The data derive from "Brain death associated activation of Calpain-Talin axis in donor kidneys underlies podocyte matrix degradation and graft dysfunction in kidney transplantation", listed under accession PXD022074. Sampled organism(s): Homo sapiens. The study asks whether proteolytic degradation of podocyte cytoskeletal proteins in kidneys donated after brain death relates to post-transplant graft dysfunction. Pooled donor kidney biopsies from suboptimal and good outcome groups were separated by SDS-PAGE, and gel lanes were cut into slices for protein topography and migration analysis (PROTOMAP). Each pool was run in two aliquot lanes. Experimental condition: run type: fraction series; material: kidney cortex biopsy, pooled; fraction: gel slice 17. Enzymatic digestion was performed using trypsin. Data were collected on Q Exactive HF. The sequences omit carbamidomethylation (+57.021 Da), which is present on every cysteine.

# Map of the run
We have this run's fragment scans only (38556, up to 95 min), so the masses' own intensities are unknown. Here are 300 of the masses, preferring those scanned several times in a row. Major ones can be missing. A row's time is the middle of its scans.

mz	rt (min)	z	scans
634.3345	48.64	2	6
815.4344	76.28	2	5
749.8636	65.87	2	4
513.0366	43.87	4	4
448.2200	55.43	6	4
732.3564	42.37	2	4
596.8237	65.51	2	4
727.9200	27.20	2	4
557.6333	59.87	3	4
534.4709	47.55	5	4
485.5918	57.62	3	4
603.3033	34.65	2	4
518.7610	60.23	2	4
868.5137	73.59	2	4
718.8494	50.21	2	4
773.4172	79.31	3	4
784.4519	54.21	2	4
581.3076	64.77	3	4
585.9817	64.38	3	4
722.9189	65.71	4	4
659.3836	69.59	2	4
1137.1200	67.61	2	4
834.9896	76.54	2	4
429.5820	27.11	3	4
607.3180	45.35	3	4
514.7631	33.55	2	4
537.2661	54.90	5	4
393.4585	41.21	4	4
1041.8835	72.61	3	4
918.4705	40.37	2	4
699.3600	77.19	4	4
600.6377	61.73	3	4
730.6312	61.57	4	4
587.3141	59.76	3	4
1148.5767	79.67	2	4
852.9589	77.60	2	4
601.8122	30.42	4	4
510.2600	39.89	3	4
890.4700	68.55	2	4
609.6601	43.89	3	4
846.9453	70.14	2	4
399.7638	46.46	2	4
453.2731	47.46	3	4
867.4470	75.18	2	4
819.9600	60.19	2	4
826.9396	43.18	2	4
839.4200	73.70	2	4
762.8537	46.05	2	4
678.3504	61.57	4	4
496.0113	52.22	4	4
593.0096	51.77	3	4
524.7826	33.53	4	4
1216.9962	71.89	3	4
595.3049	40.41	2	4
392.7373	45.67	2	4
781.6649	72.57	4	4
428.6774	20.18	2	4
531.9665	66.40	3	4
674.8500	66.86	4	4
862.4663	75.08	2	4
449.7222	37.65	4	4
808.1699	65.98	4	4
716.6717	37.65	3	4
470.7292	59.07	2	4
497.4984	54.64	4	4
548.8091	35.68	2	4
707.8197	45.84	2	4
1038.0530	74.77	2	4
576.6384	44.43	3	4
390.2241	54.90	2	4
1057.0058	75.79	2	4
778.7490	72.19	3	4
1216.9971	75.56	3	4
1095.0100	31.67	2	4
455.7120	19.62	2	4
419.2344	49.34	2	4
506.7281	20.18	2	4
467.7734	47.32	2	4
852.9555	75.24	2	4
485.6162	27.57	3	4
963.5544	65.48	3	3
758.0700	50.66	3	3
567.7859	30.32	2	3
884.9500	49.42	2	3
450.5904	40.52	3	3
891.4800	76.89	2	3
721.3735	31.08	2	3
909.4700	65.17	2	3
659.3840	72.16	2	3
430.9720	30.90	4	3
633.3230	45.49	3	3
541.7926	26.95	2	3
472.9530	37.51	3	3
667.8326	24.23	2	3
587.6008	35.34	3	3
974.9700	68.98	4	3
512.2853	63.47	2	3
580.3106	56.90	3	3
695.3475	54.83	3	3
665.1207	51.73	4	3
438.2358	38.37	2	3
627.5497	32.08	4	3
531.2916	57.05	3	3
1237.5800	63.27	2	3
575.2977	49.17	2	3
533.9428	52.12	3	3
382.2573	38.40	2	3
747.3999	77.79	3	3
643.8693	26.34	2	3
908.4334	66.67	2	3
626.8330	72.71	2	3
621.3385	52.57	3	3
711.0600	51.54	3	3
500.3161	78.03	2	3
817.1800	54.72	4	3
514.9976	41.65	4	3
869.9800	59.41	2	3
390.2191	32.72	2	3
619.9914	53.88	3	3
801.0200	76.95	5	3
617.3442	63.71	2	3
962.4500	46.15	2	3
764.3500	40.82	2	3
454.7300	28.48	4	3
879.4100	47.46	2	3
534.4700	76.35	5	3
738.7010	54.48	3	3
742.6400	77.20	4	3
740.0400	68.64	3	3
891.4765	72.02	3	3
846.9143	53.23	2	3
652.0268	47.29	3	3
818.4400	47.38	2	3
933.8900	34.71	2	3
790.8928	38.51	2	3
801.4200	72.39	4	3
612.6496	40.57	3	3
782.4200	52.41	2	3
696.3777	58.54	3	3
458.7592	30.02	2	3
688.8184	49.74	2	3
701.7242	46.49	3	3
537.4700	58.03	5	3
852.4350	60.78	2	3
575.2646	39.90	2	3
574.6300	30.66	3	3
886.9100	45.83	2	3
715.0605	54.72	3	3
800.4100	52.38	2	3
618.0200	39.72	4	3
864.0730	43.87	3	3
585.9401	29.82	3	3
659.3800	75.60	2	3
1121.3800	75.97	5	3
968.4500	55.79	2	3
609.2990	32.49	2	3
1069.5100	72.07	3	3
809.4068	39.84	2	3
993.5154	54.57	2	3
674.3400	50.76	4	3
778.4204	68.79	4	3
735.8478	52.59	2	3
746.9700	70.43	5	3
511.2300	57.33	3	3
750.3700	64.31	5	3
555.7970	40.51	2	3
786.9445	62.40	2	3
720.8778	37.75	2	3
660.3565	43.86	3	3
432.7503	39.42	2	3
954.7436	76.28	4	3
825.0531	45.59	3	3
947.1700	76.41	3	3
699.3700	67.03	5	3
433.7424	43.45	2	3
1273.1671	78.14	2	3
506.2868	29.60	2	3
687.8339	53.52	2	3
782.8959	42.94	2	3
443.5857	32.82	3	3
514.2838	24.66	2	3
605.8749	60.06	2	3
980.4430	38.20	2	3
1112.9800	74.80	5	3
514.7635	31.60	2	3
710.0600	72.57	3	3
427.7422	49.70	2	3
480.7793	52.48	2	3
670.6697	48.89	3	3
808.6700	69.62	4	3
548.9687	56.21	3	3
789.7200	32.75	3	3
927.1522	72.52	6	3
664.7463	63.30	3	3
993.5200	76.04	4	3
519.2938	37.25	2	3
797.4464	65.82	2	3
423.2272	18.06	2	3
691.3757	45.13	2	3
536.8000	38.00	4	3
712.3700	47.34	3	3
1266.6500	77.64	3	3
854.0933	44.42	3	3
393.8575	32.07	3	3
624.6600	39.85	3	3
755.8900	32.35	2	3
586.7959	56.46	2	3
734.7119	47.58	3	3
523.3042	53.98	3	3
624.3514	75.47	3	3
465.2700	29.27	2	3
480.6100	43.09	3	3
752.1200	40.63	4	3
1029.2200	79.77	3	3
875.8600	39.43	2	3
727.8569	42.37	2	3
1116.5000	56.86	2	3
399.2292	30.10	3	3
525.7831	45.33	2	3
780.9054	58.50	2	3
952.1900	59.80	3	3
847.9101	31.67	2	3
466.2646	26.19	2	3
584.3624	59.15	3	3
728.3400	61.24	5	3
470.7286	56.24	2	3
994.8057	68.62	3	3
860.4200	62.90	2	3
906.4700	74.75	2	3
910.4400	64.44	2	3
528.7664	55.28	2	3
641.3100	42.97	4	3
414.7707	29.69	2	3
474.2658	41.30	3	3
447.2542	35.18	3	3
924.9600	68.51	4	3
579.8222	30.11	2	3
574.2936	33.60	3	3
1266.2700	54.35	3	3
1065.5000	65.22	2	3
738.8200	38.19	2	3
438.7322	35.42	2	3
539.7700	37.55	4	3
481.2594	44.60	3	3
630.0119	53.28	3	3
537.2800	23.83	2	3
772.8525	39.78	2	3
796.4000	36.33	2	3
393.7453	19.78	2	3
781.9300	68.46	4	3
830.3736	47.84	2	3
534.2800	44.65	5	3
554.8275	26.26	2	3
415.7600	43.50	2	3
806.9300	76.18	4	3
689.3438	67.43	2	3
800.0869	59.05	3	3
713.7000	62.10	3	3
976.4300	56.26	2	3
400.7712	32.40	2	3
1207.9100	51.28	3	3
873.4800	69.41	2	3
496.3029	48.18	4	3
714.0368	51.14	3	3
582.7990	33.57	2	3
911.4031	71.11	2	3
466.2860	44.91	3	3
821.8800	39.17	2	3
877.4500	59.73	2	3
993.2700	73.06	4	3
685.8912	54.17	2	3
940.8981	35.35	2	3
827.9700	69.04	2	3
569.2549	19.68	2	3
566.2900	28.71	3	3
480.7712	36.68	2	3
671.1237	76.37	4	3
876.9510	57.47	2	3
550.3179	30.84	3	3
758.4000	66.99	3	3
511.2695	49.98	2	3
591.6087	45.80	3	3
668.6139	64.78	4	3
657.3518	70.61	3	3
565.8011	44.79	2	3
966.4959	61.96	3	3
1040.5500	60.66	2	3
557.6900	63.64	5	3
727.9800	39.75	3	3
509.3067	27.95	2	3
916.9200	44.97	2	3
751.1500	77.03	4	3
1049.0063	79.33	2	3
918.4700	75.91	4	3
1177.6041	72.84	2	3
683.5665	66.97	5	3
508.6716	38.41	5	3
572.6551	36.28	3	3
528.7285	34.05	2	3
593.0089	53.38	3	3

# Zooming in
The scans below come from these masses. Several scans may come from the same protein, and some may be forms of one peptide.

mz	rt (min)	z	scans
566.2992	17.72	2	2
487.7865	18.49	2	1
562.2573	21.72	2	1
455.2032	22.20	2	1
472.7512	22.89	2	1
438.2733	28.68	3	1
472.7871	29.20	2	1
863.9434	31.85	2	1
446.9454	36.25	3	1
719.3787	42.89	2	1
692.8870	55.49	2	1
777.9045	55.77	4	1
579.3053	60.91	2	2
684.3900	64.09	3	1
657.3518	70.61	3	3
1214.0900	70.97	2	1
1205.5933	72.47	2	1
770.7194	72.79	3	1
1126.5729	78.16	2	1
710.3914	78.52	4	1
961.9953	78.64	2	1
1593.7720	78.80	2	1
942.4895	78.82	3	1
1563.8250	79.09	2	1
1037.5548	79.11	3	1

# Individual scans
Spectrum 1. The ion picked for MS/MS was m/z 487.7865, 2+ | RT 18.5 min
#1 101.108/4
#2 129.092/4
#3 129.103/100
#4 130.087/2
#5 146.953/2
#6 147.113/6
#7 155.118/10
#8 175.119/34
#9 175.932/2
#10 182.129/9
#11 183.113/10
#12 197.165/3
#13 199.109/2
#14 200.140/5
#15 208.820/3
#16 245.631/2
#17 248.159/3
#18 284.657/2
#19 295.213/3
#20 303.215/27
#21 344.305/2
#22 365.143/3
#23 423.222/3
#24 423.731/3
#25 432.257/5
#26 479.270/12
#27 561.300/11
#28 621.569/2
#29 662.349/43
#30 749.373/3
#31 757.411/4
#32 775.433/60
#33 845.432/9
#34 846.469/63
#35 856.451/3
Leading candidate: KALTEEKR
ID confidence: 0.99
Not ruled out: n/a
Source protein: Inositol monophosphatase 2 (IMPA2, O14732)
Fragment assignments: [(175.12, "y1"), (303.22, "y2"), (432.26, "y3"), (561.30, "y4"), (662.35, "y5"), (775.43, "y6"), (846.47, "y7"), (200.14, "b2"), (182.13, "b2-18"), (183.11, "b2-17"), (295.21, "b3-18"), (101.11, "a1"), (479.27, "p-17^2")]

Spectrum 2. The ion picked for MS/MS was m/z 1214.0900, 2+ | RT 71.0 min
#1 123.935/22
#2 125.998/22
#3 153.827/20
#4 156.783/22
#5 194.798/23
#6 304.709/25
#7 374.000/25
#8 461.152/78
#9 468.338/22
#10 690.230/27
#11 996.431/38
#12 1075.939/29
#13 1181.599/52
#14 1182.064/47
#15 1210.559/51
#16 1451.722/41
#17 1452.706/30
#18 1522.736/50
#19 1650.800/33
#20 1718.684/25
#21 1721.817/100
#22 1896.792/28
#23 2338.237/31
Leading candidate: EMAM(+15.99)LIAQALQTINYGRDDEK as its M+1 isotope
ID confidence: 0.80
Not ruled out: EM(+15.99)AMLIAQALQTINYGRDDEK as its M+1 isotope, probability 0.05
Source protein: Inositol monophosphatase 2 (IMPA2, O14732)
Fragment assignments, taking the likeliest candidate: [(996.43, "y8"), (1210.56, "y10"), (1522.74, "y13"), (1650.80, "y14"), (1721.82, "y15"), (461.15, "b4-18")]

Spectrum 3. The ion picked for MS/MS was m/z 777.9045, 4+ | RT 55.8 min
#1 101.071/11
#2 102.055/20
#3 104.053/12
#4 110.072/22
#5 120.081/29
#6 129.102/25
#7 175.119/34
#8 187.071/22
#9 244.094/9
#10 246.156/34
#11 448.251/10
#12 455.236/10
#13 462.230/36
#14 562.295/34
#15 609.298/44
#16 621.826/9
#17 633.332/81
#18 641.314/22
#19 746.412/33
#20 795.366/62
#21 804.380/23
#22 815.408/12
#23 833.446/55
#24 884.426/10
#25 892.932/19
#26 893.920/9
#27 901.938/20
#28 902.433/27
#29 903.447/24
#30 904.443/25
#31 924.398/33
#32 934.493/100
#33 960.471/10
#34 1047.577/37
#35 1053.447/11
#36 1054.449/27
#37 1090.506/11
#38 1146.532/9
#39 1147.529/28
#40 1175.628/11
Leading candidate: LDKFAAEHTIFASNTSSLQITSIANATTR
ID confidence: 0.90
Not ruled out: n/a
Source protein: Hydroxyacyl-coenzyme A dehydrogenase, mitochondrial (HADH, Q16836)
Fragment assignments: [(175.12, "y1"), (448.25, "y4"), (562.30, "y5"), (633.33, "y6"), (746.41, "y7"), (833.45, "y8"), (934.49, "y9"), (1047.58, "y10"), (1175.63, "y11"), (815.41, "b15-17^2"), (901.94, "b17-18^2"), (902.43, "b17-17^2"), (462.23, "DKFA internal"), (101.07, "immonium Q"), (102.06, "immonium E"), (110.07, "immonium H"), (120.08, "immonium F")]

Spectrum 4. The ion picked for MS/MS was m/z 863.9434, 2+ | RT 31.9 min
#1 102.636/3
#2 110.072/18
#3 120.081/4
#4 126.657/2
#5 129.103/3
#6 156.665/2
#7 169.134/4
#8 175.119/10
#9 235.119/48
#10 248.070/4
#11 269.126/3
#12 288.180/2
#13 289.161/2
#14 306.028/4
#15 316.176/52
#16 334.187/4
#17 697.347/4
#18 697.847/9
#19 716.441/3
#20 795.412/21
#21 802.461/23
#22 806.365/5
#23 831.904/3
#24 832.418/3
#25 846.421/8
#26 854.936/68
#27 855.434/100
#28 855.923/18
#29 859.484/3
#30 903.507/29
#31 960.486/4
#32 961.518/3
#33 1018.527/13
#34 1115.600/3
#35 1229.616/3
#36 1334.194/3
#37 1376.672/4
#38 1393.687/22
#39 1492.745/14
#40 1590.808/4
Leading candidate: HPVSCKDTPGFIVNR
ID confidence: 0.90
Not ruled out: n/a
Source protein: Hydroxyacyl-coenzyme A dehydrogenase, mitochondrial (HADH, Q16836)
Fragment assignments: [(175.12, "y1"), (289.16, "y2"), (802.46, "y7"), (903.51, "y8"), (1018.53, "y9"), (1393.69, "y12"), (697.35, "y12^2"), (1492.75, "y13"), (795.41, "y14^2"), (235.12, "b2"), (334.19, "b3"), (1376.67, "y12-17"), (316.18, "b3-18"), (806.37, "b7-18"), (854.94, "p-18^2"), (855.43, "p-17^2"), (248.07, "SC internal"), (110.07, "immonium H"), (120.08, "immonium F")]

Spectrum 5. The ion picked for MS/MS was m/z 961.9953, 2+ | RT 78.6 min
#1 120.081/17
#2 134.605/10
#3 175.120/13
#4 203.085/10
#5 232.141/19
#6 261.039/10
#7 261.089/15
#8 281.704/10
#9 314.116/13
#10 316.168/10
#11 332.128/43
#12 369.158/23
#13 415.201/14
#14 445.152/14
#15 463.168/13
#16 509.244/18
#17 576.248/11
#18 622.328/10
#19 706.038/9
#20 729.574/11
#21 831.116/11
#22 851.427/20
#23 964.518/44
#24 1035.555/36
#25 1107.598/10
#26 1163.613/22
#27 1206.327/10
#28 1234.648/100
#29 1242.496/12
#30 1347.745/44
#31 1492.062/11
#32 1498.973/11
Leading candidate: EMAMLIAQALQTINYGR
ID confidence: 0.99
Not ruled out: n/a
Source protein: Inositol monophosphatase 2 (IMPA2, O14732)
Fragment assignments: [(175.12, "y1"), (232.14, "y2"), (509.24, "y4"), (622.33, "y5"), (851.43, "y7"), (964.52, "y8"), (1035.56, "y9"), (1163.61, "y10"), (1234.65, "y11"), (1347.75, "y12"), (261.09, "b2"), (332.13, "b3"), (463.17, "b4"), (576.25, "b5"), (314.12, "b3-18"), (445.15, "b4-18"), (203.09, "MA internal"), (316.17, "AML internal")]

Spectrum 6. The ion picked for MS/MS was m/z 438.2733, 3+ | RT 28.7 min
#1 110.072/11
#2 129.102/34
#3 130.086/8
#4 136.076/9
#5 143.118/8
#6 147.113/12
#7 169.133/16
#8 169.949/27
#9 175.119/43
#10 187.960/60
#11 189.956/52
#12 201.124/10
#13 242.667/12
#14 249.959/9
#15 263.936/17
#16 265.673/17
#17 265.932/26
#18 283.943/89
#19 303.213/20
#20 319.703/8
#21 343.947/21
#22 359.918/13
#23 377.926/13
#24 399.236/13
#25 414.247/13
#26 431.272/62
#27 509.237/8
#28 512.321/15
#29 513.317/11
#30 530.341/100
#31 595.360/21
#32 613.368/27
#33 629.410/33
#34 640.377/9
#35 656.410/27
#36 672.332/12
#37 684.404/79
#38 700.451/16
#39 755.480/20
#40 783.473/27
Leading candidate: IRELTAVVQKR
ID confidence: 0.99
Not ruled out: n/a
Source protein: Small ribosomal subunit protein uS3 (RPS3, P23396)
Fragment assignments: [(175.12, "y1"), (303.21, "y2"), (431.27, "y3"), (530.34, "y4"), (265.67, "y4^2"), (629.41, "y5"), (700.45, "y6"), (399.24, "b3"), (512.32, "b4"), (613.37, "b5"), (684.40, "b6"), (783.47, "b7"), (414.25, "y3-17"), (513.32, "y4-17"), (595.36, "b5-18"), (656.41, "a6"), (755.48, "a7")]

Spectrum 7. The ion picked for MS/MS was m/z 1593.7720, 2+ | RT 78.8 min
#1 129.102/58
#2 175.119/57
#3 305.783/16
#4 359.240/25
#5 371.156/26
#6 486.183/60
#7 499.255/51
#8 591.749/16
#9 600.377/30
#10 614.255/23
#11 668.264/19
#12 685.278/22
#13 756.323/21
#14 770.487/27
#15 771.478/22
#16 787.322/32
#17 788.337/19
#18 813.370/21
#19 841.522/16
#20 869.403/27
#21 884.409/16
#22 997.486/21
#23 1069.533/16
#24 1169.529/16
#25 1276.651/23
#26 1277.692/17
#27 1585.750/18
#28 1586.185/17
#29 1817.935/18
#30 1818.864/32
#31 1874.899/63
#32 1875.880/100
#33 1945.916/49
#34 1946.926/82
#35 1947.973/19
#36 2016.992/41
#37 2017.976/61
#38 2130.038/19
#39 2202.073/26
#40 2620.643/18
Leading candidate: (+42.01)-MKPSGEDQAALAAGPWEECFQAAVQLALR
ID confidence: 0.90
Not ruled out: n/a
Source protein: Inositol monophosphatase 2 (IMPA2, O14732)
Fragment assignments: [(175.12, "y1"), (359.24, "y3"), (600.38, "y5"), (770.49, "y7"), (841.52, "y8"), (1817.94, "y15"), (1874.90, "y16"), (2016.99, "y18"), (2130.04, "y19"), (787.32, "b7"), (371.16, "PSGE internal"), (486.18, "PSGED internal")]

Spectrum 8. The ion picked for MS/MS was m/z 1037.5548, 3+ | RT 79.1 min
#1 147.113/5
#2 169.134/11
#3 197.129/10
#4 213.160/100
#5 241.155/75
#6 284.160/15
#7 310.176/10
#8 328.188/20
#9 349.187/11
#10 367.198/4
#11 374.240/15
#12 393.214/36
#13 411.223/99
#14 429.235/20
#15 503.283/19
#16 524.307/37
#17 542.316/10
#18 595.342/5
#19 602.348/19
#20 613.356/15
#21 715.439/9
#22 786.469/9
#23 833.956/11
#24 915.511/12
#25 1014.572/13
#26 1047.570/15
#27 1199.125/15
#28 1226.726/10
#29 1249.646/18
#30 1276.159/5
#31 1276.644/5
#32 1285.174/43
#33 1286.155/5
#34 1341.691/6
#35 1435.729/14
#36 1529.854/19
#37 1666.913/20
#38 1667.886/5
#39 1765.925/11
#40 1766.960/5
Leading candidate: (+26.02)-TLSTIATSTDAASVVHSTDLVVEAIVENLK
ID confidence: 0.85
Not ruled out: n/a
Source protein: Hydroxyacyl-coenzyme A dehydrogenase, mitochondrial (HADH, Q16836)
Fragment assignments: [(147.11, "y1"), (374.24, "y3"), (503.28, "y4"), (602.35, "y5"), (715.44, "y6"), (786.47, "y7"), (915.51, "y8"), (1014.57, "y9"), (1226.73, "y11"), (1529.85, "y14"), (1666.91, "y15"), (833.96, "y15^2"), (1047.57, "y20^2"), (1199.13, "y23^2"), (1249.65, "y24^2"), (1285.17, "y25^2"), (1341.69, "y26^2"), (1435.73, "y28^2"), (241.16, "b2"), (328.19, "b3"), (429.24, "b4"), (542.32, "b5"), (613.36, "b6"), (1276.16, "y25-18^2"), (1276.64, "y25-17^2"), (310.18, "b3-18"), (411.22, "b4-18"), (524.31, "b5-18"), (595.34, "b6-18"), (213.16, "a2")]

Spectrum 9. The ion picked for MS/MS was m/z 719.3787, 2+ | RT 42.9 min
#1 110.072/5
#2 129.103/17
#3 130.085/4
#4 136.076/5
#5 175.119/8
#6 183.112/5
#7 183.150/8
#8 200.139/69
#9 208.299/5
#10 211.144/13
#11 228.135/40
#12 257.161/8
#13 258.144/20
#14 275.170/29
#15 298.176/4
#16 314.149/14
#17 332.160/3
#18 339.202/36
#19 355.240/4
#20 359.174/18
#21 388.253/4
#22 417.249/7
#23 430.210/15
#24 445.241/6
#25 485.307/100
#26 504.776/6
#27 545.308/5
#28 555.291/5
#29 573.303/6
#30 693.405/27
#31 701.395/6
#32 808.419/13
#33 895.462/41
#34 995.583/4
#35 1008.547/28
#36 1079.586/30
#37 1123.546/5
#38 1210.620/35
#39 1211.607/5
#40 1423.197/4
Leading candidate: NIMALSDGGKLYR
ID confidence: 0.99
Not ruled out: n/a
Source protein: Calbindin (CALB1, P05937)
Fragment assignments: [(175.12, "y1"), (693.41, "y6"), (808.42, "y7"), (895.46, "y8"), (1008.55, "y9"), (504.78, "y9^2"), (1079.59, "y10"), (1210.62, "y11"), (228.14, "b2"), (359.17, "b3"), (430.21, "b4"), (200.14, "a2"), (136.08, "immonium Y")]

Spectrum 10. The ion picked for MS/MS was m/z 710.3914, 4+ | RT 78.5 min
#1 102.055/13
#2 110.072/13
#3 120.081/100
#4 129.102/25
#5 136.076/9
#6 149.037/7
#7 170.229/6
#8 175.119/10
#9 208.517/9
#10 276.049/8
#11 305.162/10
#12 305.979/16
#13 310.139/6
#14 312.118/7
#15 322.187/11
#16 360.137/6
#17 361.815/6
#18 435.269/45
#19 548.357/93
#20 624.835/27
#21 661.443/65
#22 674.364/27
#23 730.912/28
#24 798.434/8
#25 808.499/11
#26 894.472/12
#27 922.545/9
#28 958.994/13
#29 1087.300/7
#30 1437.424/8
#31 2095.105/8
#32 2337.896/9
Leading candidate: DDGKIGIVELAHVLPTEENFLLLFR
ID confidence: 0.99
Not ruled out: n/a
Source protein: Calbindin (CALB1, P05937)
Fragment assignments: [(175.12, "y1"), (322.19, "y2"), (435.27, "y3"), (548.36, "y4"), (661.44, "y5"), (808.50, "y6"), (922.55, "y7"), (798.43, "b8"), (624.84, "b12^2"), (674.36, "b13^2"), (730.91, "b14^2"), (894.47, "b17^2"), (958.99, "b18^2"), (305.16, "y2-17"), (360.14, "TEE internal"), (102.06, "immonium E"), (110.07, "immonium H"), (120.08, "immonium F")]

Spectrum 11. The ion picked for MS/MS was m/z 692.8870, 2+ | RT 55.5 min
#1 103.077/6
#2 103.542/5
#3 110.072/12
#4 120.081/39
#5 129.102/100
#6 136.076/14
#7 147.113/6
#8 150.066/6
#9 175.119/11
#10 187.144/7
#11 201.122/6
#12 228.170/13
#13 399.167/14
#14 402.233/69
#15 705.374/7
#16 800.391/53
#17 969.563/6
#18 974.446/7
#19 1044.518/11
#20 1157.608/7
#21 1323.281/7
Leading candidate: VKIMLPWDPTGK
ID confidence: 0.90
Not ruled out: n/a
Source protein: Small ribosomal subunit protein uS3 (RPS3, P23396)
Fragment assignments: [(147.11, "y1"), (402.23, "y4"), (800.39, "y7"), (1044.52, "y9"), (1157.61, "y10"), (228.17, "b2"), (129.10, "y1-18"), (399.17, "PWD internal")]

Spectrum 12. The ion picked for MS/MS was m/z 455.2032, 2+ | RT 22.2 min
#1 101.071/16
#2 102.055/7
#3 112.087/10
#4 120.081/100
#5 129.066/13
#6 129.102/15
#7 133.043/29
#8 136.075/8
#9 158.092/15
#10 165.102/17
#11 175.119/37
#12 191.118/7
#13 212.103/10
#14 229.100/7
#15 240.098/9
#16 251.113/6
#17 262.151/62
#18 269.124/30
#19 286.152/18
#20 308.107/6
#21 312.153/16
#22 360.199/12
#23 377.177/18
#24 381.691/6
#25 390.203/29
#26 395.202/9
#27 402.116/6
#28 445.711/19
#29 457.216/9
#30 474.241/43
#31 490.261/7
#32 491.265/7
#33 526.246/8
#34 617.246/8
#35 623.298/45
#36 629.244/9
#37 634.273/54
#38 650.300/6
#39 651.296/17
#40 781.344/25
Leading candidate: GAFCNGQR
ID confidence: 0.99
Not ruled out: n/a
Source protein: Inositol monophosphatase 2 (IMPA2, O14732)
Fragment assignments: [(175.12, "y1"), (360.20, "y3"), (474.24, "y4"), (634.27, "y5"), (781.34, "y6"), (129.07, "b2"), (158.09, "y1-17"), (286.15, "y2-17"), (457.22, "y4-17"), (617.25, "y5-17"), (101.07, "a2"), (308.11, "FC internal"), (112.09, "immonium R-17"), (120.08, "immonium F"), (133.04, "immonium C(cam)")]

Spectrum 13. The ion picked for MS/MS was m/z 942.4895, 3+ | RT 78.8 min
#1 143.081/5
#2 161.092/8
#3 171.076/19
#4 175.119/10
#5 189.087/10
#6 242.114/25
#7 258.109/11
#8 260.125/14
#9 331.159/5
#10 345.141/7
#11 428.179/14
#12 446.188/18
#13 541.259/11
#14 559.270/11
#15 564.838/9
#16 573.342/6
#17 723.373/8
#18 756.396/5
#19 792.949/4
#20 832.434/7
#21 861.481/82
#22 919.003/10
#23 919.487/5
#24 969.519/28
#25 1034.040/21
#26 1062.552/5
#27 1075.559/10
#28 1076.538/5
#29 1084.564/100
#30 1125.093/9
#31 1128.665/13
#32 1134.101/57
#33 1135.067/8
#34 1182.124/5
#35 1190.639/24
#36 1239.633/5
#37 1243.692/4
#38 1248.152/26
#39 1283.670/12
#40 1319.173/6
Leading candidate: TSAADLVTETDHLVEDLIISELRER
ID confidence: 0.99
Not ruled out: n/a
Source protein: Inositol monophosphatase 2 (IMPA2, O14732)
Fragment assignments: [(175.12, "y1"), (573.34, "y4"), (1128.67, "y9"), (564.84, "y9^2"), (1243.69, "y10"), (792.95, "y13^2"), (861.48, "y14^2"), (919.00, "y15^2"), (969.52, "y16^2"), (1034.04, "y17^2"), (1084.56, "y18^2"), (1134.10, "y19^2"), (1190.64, "y20^2"), (1248.15, "y21^2"), (1283.67, "y22^2"), (1319.17, "y23^2"), (189.09, "b2"), (260.13, "b3"), (331.16, "b4"), (446.19, "b5"), (559.27, "b6"), (1062.55, "b20^2"), (1075.56, "y18-18^2"), (1125.09, "y19-18^2"), (1182.12, "y20-17^2"), (1239.63, "y21-17^2"), (171.08, "b2-18"), (242.11, "b3-18"), (428.18, "b5-18"), (541.26, "b6-18"), (161.09, "a2"), (143.08, "AA internal"), (258.11, "AAD internal"), (345.14, "SAAD internal")]

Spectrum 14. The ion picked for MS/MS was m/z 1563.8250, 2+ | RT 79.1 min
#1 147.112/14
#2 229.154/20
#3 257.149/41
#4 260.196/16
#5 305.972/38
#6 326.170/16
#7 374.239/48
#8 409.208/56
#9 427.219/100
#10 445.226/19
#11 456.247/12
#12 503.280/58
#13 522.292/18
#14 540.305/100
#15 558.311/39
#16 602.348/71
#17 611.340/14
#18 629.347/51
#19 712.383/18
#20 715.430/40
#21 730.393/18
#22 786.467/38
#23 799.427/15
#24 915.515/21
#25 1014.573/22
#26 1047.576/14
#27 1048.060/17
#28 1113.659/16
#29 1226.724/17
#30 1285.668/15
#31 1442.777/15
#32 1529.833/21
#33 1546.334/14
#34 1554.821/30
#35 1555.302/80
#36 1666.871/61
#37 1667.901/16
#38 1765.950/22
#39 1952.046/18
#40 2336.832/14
Against scan 8, this peptide measures about 15.99 Da heavier. Recurring here: scan 8's y5, y6, y7, y8, y9, y11, y14 and y20^2. Moved by the same mass: scan 8's b2 to 257.15, b4 to 445.23, b5 to 558.31, b6 to 629.35.
Leading candidate: (+42.01)-TLSTIATSTDAASVVHSTDLVVEAIVENLK
ID confidence: 0.90
Not ruled out: n/a
Source protein: Hydroxyacyl-coenzyme A dehydrogenase, mitochondrial (HADH, Q16836)
Fragment assignments: [(147.11, "y1"), (260.20, "y2"), (374.24, "y3"), (503.28, "y4"), (602.35, "y5"), (715.43, "y6"), (786.47, "y7"), (915.52, "y8"), (1014.57, "y9"), (1113.66, "y10"), (1226.72, "y11"), (1442.78, "y13"), (1529.83, "y14"), (1666.87, "y15"), (1765.95, "y16"), (1952.05, "y18"), (1047.58, "y20^2"), (257.15, "b2"), (445.23, "b4"), (558.31, "b5"), (629.35, "b6"), (730.39, "b7"), (326.17, "b3-18"), (427.22, "b4-18"), (540.31, "b5-18"), (611.34, "b6-18"), (712.38, "b7-18"), (799.43, "b8-18"), (229.15, "a2"), (1554.82, "p-18^2"), (1555.30, "p-17^2")]

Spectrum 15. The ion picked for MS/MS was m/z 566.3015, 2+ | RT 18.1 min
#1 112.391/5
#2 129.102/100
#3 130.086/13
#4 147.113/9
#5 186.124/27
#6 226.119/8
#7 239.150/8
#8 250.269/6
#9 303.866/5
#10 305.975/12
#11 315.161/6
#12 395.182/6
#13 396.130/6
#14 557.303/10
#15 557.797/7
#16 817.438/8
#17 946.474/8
Leading candidate: GKEADKEINK
ID confidence: 0.70
Not ruled out: n/a
Source protein: Protein PBDC1 (PBDC1, Q9BVG4), if the peptide is right
Fragment assignments: [(147.11, "y1"), (817.44, "y7"), (946.47, "y8"), (186.12, "b2"), (315.16, "b3"), (129.10, "y1-18"), (130.09, "y1-17"), (557.30, "p-18^2"), (557.80, "p-17^2")]

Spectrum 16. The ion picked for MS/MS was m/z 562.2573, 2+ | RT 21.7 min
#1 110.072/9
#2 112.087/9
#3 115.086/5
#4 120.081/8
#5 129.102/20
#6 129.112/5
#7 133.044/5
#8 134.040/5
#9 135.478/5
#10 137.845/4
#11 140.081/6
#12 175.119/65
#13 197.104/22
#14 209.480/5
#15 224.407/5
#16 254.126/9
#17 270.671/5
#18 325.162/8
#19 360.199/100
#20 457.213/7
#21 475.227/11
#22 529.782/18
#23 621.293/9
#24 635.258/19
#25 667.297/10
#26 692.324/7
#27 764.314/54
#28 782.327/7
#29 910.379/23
Leading candidate: GRGAFCN(+0.98)GQR
ID confidence: 0.99
Not ruled out: n/a
Source protein: Inositol monophosphatase 2 (IMPA2, O14732)
Fragment assignments: [(175.12, "y1"), (360.20, "y3"), (475.23, "y4"), (635.26, "y5"), (782.33, "y6"), (910.38, "y8"), (764.31, "b7"), (457.21, "y4-18"), (197.10, "b2-17"), (254.13, "b3-17"), (325.16, "b4-17"), (112.09, "immonium R-17"), (120.08, "immonium F"), (129.11, "immonium R"), (133.04, "immonium C(cam)")]

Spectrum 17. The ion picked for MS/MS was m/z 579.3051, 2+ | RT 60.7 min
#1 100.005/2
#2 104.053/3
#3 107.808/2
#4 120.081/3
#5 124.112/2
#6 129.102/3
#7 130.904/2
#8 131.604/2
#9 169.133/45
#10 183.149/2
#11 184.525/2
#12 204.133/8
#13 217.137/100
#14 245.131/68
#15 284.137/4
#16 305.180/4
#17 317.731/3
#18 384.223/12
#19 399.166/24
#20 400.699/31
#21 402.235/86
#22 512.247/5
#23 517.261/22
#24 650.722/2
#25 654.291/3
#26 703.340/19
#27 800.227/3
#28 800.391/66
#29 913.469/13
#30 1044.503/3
Relative to scan 11, this peptide measures about 227.16 Da lighter. The peaks in common include scan 11's y4, y7 and y9.
Leading candidate: IMLPWDPTGK
ID confidence: 0.99
Not ruled out: n/a
Source protein: Small ribosomal subunit protein uS3 (RPS3, P23396)
Fragment assignments: [(204.13, "y2"), (305.18, "y3"), (402.24, "y4"), (517.26, "y5"), (703.34, "y6"), (800.39, "y7"), (400.70, "y7^2"), (913.47, "y8"), (1044.50, "y9"), (245.13, "b2"), (129.10, "y1-18"), (384.22, "y4-18"), (217.14, "a2"), (284.14, "PW internal"), (399.17, "PWD internal"), (512.25, "LPWD internal"), (104.05, "immonium M")]

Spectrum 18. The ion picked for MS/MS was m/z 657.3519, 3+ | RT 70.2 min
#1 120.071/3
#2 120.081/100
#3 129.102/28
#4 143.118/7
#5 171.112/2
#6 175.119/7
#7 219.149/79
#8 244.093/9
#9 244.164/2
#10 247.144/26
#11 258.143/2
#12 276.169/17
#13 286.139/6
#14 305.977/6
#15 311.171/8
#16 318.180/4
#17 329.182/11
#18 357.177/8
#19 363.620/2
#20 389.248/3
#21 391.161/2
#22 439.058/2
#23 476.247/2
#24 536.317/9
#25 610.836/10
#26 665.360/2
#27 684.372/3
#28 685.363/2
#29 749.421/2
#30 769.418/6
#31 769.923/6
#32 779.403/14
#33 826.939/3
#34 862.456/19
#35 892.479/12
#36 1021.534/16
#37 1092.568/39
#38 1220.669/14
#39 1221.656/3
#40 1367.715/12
Leading candidate: FVADGIFKAELNEFLTR
ID confidence: 0.99
Not ruled out: n/a
Source protein: Small ribosomal subunit protein uS3 (RPS3, P23396)
Fragment assignments: [(175.12, "y1"), (276.17, "y2"), (389.25, "y3"), (536.32, "y4"), (665.36, "y5"), (779.40, "y6"), (892.48, "y7"), (1021.53, "y8"), (1092.57, "y9"), (1220.67, "y10"), (610.84, "y10^2"), (1367.72, "y11"), (684.37, "y11^2"), (769.42, "y13^2"), (826.94, "y14^2"), (862.46, "y15^2"), (247.14, "b2"), (318.18, "b3"), (219.15, "a2"), (143.12, "VA-28 internal"), (171.11, "VA internal"), (244.09, "NE internal"), (286.14, "VAD internal"), (311.17, "KAE-18 internal"), (329.18, "KAE internal"), (357.18, "ELN internal"), (391.16, "NEF internal"), (476.25, "FKAE internal"), (120.08, "immonium F"), (769.92, "y13^2 isotope")]

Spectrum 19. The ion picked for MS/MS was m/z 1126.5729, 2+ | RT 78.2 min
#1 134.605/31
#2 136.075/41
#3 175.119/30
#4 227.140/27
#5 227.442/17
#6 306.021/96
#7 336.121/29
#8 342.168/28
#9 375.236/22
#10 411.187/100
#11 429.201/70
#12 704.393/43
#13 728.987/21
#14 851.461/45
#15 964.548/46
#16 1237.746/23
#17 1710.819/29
Leading candidate: (+42.01)-IADSIGCSTNNILFLTDVTR
ID confidence: 0.40
Not ruled out: n/a
Source protein: Enolase-phosphatase E1 (ENOPH1, Q9UHY7), if the peptide is right
Fragment assignments: [(175.12, "y1"), (375.24, "y3"), (704.39, "y6"), (851.46, "y7"), (964.55, "y8"), (227.14, "b2"), (342.17, "b3"), (429.20, "b4"), (411.19, "b4-18")]

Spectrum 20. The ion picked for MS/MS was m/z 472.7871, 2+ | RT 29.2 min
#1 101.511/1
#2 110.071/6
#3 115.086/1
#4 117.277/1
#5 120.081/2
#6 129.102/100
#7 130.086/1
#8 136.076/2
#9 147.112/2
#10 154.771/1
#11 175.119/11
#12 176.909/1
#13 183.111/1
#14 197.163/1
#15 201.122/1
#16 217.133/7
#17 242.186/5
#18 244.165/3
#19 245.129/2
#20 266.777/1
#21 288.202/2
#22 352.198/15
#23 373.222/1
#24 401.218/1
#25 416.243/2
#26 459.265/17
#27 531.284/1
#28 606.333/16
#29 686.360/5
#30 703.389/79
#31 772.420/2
Leading candidate: LKPFGVQR
ID confidence: 0.90
Not ruled out: KLFPNGLR, probability 0.05
Fragment assignments, taking the likeliest candidate: [(175.12, "y1"), (459.27, "y4"), (606.33, "y5"), (703.39, "y6"), (352.20, "y6^2"), (416.24, "y7^2"), (242.19, "b2"), (686.36, "y6-17"), (217.13, "PF-28 internal"), (245.13, "PF internal"), (373.22, "KPF internal"), (401.22, "PFGV internal"), (120.08, "immonium F")]

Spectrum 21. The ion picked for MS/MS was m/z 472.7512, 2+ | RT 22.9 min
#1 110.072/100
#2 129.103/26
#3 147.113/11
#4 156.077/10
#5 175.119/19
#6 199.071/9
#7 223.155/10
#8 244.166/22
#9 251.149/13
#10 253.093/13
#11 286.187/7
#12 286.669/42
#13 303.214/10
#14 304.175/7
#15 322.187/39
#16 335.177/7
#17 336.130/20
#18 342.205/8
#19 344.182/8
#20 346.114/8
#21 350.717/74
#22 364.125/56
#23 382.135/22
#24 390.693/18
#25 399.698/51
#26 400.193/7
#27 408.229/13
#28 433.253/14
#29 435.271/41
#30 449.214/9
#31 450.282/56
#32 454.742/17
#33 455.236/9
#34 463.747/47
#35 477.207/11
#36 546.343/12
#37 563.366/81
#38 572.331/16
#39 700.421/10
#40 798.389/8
Leading candidate: EDHLFRK
ID confidence: 0.99
Not ruled out: n/a
Source protein: HLA class II histocompatibility antigen, DR alpha chain (HLA-DRA, P01903)
Fragment assignments: [(147.11, "y1"), (303.21, "y2"), (450.28, "y3"), (563.37, "y4"), (700.42, "y5"), (350.72, "y5^2"), (408.23, "y6^2"), (382.14, "b3"), (798.39, "b6"), (399.70, "b6^2"), (129.10, "y1-18"), (286.19, "y2-17"), (433.25, "y3-17"), (546.34, "y4-17"), (342.21, "y5-17^2"), (364.13, "b3-18"), (477.21, "b4-18"), (390.69, "b6-18^2"), (463.75, "p-18^2"), (223.16, "HL-28 internal"), (251.15, "HL internal"), (253.09, "DH internal"), (304.18, "FR internal"), (110.07, "immonium H")]

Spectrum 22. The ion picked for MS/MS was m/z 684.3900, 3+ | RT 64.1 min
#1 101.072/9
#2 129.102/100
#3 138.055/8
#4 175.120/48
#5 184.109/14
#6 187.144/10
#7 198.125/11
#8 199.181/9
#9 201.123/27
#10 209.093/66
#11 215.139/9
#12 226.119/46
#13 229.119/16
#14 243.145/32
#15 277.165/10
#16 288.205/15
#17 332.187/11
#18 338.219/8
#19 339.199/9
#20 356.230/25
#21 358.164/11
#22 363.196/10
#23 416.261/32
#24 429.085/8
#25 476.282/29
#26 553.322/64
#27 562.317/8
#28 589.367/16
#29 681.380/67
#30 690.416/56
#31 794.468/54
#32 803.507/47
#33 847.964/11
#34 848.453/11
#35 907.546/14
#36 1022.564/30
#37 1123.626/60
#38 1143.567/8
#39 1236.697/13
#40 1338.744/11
Leading candidate: unassigned

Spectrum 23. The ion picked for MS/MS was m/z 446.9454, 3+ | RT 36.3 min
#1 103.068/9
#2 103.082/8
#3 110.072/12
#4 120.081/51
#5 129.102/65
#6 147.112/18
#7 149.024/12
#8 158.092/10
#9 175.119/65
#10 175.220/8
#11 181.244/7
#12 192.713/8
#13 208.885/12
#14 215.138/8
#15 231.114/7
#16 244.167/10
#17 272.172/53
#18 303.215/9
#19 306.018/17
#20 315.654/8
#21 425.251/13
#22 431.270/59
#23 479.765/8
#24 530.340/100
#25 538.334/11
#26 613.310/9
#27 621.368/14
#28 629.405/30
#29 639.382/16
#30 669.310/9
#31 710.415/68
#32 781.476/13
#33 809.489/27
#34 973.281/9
Relative to scan 6, the neutral mass is about 26.02 Da heavier. Shared peaks include scan 6's y1, y2, y3, y4 and y5. Shifted by that mass: scan 6's b3 to 425.25, b4 to 538.33, b5 to 639.38, b6 to 710.42, b7 to 809.49.
Leading candidate: (+26.02)-IRELTAVVQKR
ID confidence: 0.85
Not ruled out: n/a
Source protein: Small ribosomal subunit protein uS3 (RPS3, P23396)
Fragment assignments: [(175.12, "y1"), (303.22, "y2"), (431.27, "y3"), (530.34, "y4"), (629.41, "y5"), (425.25, "b3"), (538.33, "b4"), (639.38, "b5"), (710.42, "b6"), (809.49, "b7"), (158.09, "y1-17"), (621.37, "b5-18"), (215.14, "LT internal")]

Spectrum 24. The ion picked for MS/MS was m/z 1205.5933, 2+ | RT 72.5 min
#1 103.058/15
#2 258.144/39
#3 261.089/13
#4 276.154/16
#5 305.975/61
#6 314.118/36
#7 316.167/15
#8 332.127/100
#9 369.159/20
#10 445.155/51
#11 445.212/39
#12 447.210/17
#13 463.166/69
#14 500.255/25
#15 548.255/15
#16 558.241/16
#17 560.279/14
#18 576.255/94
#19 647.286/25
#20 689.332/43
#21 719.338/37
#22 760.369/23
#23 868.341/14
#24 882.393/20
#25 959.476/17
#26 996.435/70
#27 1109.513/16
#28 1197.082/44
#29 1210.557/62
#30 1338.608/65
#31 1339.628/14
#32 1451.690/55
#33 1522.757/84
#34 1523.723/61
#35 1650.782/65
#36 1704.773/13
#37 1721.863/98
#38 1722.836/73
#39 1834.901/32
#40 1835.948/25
Relative to scan 5, the neutral mass is about 487.20 Da heavier. Recurring here: scan 5's b2, b3, b4 and b5. Moved by the same mass: scan 5's y2 to 719.34 (y6 here), y4 to 996.44 (y8 here), y5 to 1109.51 (y9 here), y7 to 1338.61 (y11 here), y8 to 1451.69 (y12 here).
Leading candidate: EMAMLIAQALQTINYGRDDEK
ID confidence: 0.99
Not ruled out: n/a
Source protein: Inositol monophosphatase 2 (IMPA2, O14732)
Fragment assignments: [(276.15, "y2"), (719.34, "y6"), (882.39, "y7"), (996.44, "y8"), (1109.51, "y9"), (1210.56, "y10"), (1338.61, "y11"), (1451.69, "y12"), (1522.76, "y13"), (1650.78, "y14"), (1721.86, "y15"), (1834.90, "y16"), (261.09, "b2"), (332.13, "b3"), (463.17, "b4"), (576.26, "b5"), (689.33, "b6"), (760.37, "b7"), (959.48, "b9"), (258.14, "y2-18"), (314.12, "b3-18"), (445.16, "b4-18"), (558.24, "b5-18"), (548.26, "a5"), (1197.08, "p-17^2"), (316.17, "AML internal"), (447.21, "MAML internal")]

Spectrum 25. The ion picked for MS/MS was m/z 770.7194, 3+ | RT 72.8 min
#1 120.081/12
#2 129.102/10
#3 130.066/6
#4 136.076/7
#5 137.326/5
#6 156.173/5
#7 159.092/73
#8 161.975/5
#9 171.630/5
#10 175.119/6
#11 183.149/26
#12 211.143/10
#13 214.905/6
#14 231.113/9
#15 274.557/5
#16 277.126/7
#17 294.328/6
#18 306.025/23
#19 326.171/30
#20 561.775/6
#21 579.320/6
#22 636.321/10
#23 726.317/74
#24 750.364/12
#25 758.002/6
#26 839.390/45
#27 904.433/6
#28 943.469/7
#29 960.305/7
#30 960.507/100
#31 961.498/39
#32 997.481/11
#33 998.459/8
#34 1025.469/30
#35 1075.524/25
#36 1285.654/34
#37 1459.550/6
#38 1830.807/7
Leading candidate: NRDGPADIWPLDPLNGAWFR
ID confidence: 0.90
Not ruled out: n/a
Source protein: N-acylethanolamine-hydrolyzing acid amidase (NAAA, Q02083)
Fragment assignments: [(175.12, "y1"), (636.32, "y5"), (750.36, "y6"), (960.51, "y8"), (1075.52, "y9"), (1285.65, "y11"), (136.08, "b2^2"), (726.32, "b7"), (839.39, "b8"), (1025.47, "b9"), (561.78, "b10^2"), (943.47, "y8-17"), (997.48, "a9"), (183.15, "PL-28 internal"), (211.14, "PL internal"), (326.17, "PLD internal"), (120.08, "immonium F"), (159.09, "immonium W")]

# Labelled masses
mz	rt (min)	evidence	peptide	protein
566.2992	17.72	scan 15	GKEADKEINK (uncertain)	PBDC1, if the peptide is right
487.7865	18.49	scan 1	KALTEEKR	IMPA2
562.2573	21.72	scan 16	GRGAFCN(+0.98)GQR	IMPA2
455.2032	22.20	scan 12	GAFCNGQR	IMPA2
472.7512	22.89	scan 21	EDHLFRK	HLA-DRA
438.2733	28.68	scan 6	IRELTAVVQKR	RPS3
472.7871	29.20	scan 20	LKPFGVQR	-
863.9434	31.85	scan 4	HPVSCKDTPGFIVNR	HADH
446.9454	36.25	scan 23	(+26.02)-IRELTAVVQKR	RPS3
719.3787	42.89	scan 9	NIMALSDGGKLYR	CALB1
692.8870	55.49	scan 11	VKIMLPWDPTGK	RPS3
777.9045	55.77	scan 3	LDKFAAEHTIFASNTSSLQITSIANATTR	HADH
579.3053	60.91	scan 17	IMLPWDPTGK	RPS3
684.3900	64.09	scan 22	unknown	-
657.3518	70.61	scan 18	FVADGIFKAELNEFLTR	RPS3
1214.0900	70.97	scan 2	EMAM(+15.99)LIAQALQTINYGRDDEK as its M+1 isotope (site uncertain)	IMPA2
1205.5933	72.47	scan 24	EMAMLIAQALQTINYGRDDEK	IMPA2
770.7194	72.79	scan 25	NRDGPADIWPLDPLNGAWFR	NAAA
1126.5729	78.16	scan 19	(+42.01)-IADSIGCSTNNILFLTDVTR (only a guess)	ENOPH1, if the peptide is right
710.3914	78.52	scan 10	DDGKIGIVELAHVLPTEENFLLLFR	CALB1
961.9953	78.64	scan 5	EMAMLIAQALQTINYGR	IMPA2
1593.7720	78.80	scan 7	(+42.01)-MKPSGEDQAALAAGPWEECFQAAVQLALR	IMPA2
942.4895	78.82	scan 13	TSAADLVTETDHLVEDLIISELRER	IMPA2
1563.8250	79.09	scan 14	(+42.01)-TLSTIATSTDAASVVHSTDLVVEAIVENLK	HADH
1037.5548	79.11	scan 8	(+26.02)-TLSTIATSTDAASVVHSTDLVVEAIVENLK	HADH

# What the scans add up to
- Scans 1, 2, 5, 7, 12, 13, 16 and 24: 7 peptides of Inositol monophosphatase 2 (IMPA2, O14732). These scans cover residues 1-29, 36-43, 48-72, 147-156 and 268-288 of its 288 residues.
- Scans 3, 4, 8 and 14: 3 peptides of Hydroxyacyl-coenzyme A dehydrogenase, mitochondrial (HADH, Q16836). These scans cover residues 96-125, 134-162 and 207-221 of its 314 residues.
- Scans 6, 11, 17, 18 and 23: 4 peptides of Small ribosomal subunit protein uS3 (RPS3, P23396). These scans cover residues 11-27, 66-76 and 186-197 of its 243 residues.
- Scans 9 and 10: 2 peptides of Calbindin (CALB1, P05937). These scans cover residues 69-93 and 237-249 of its 261 residues.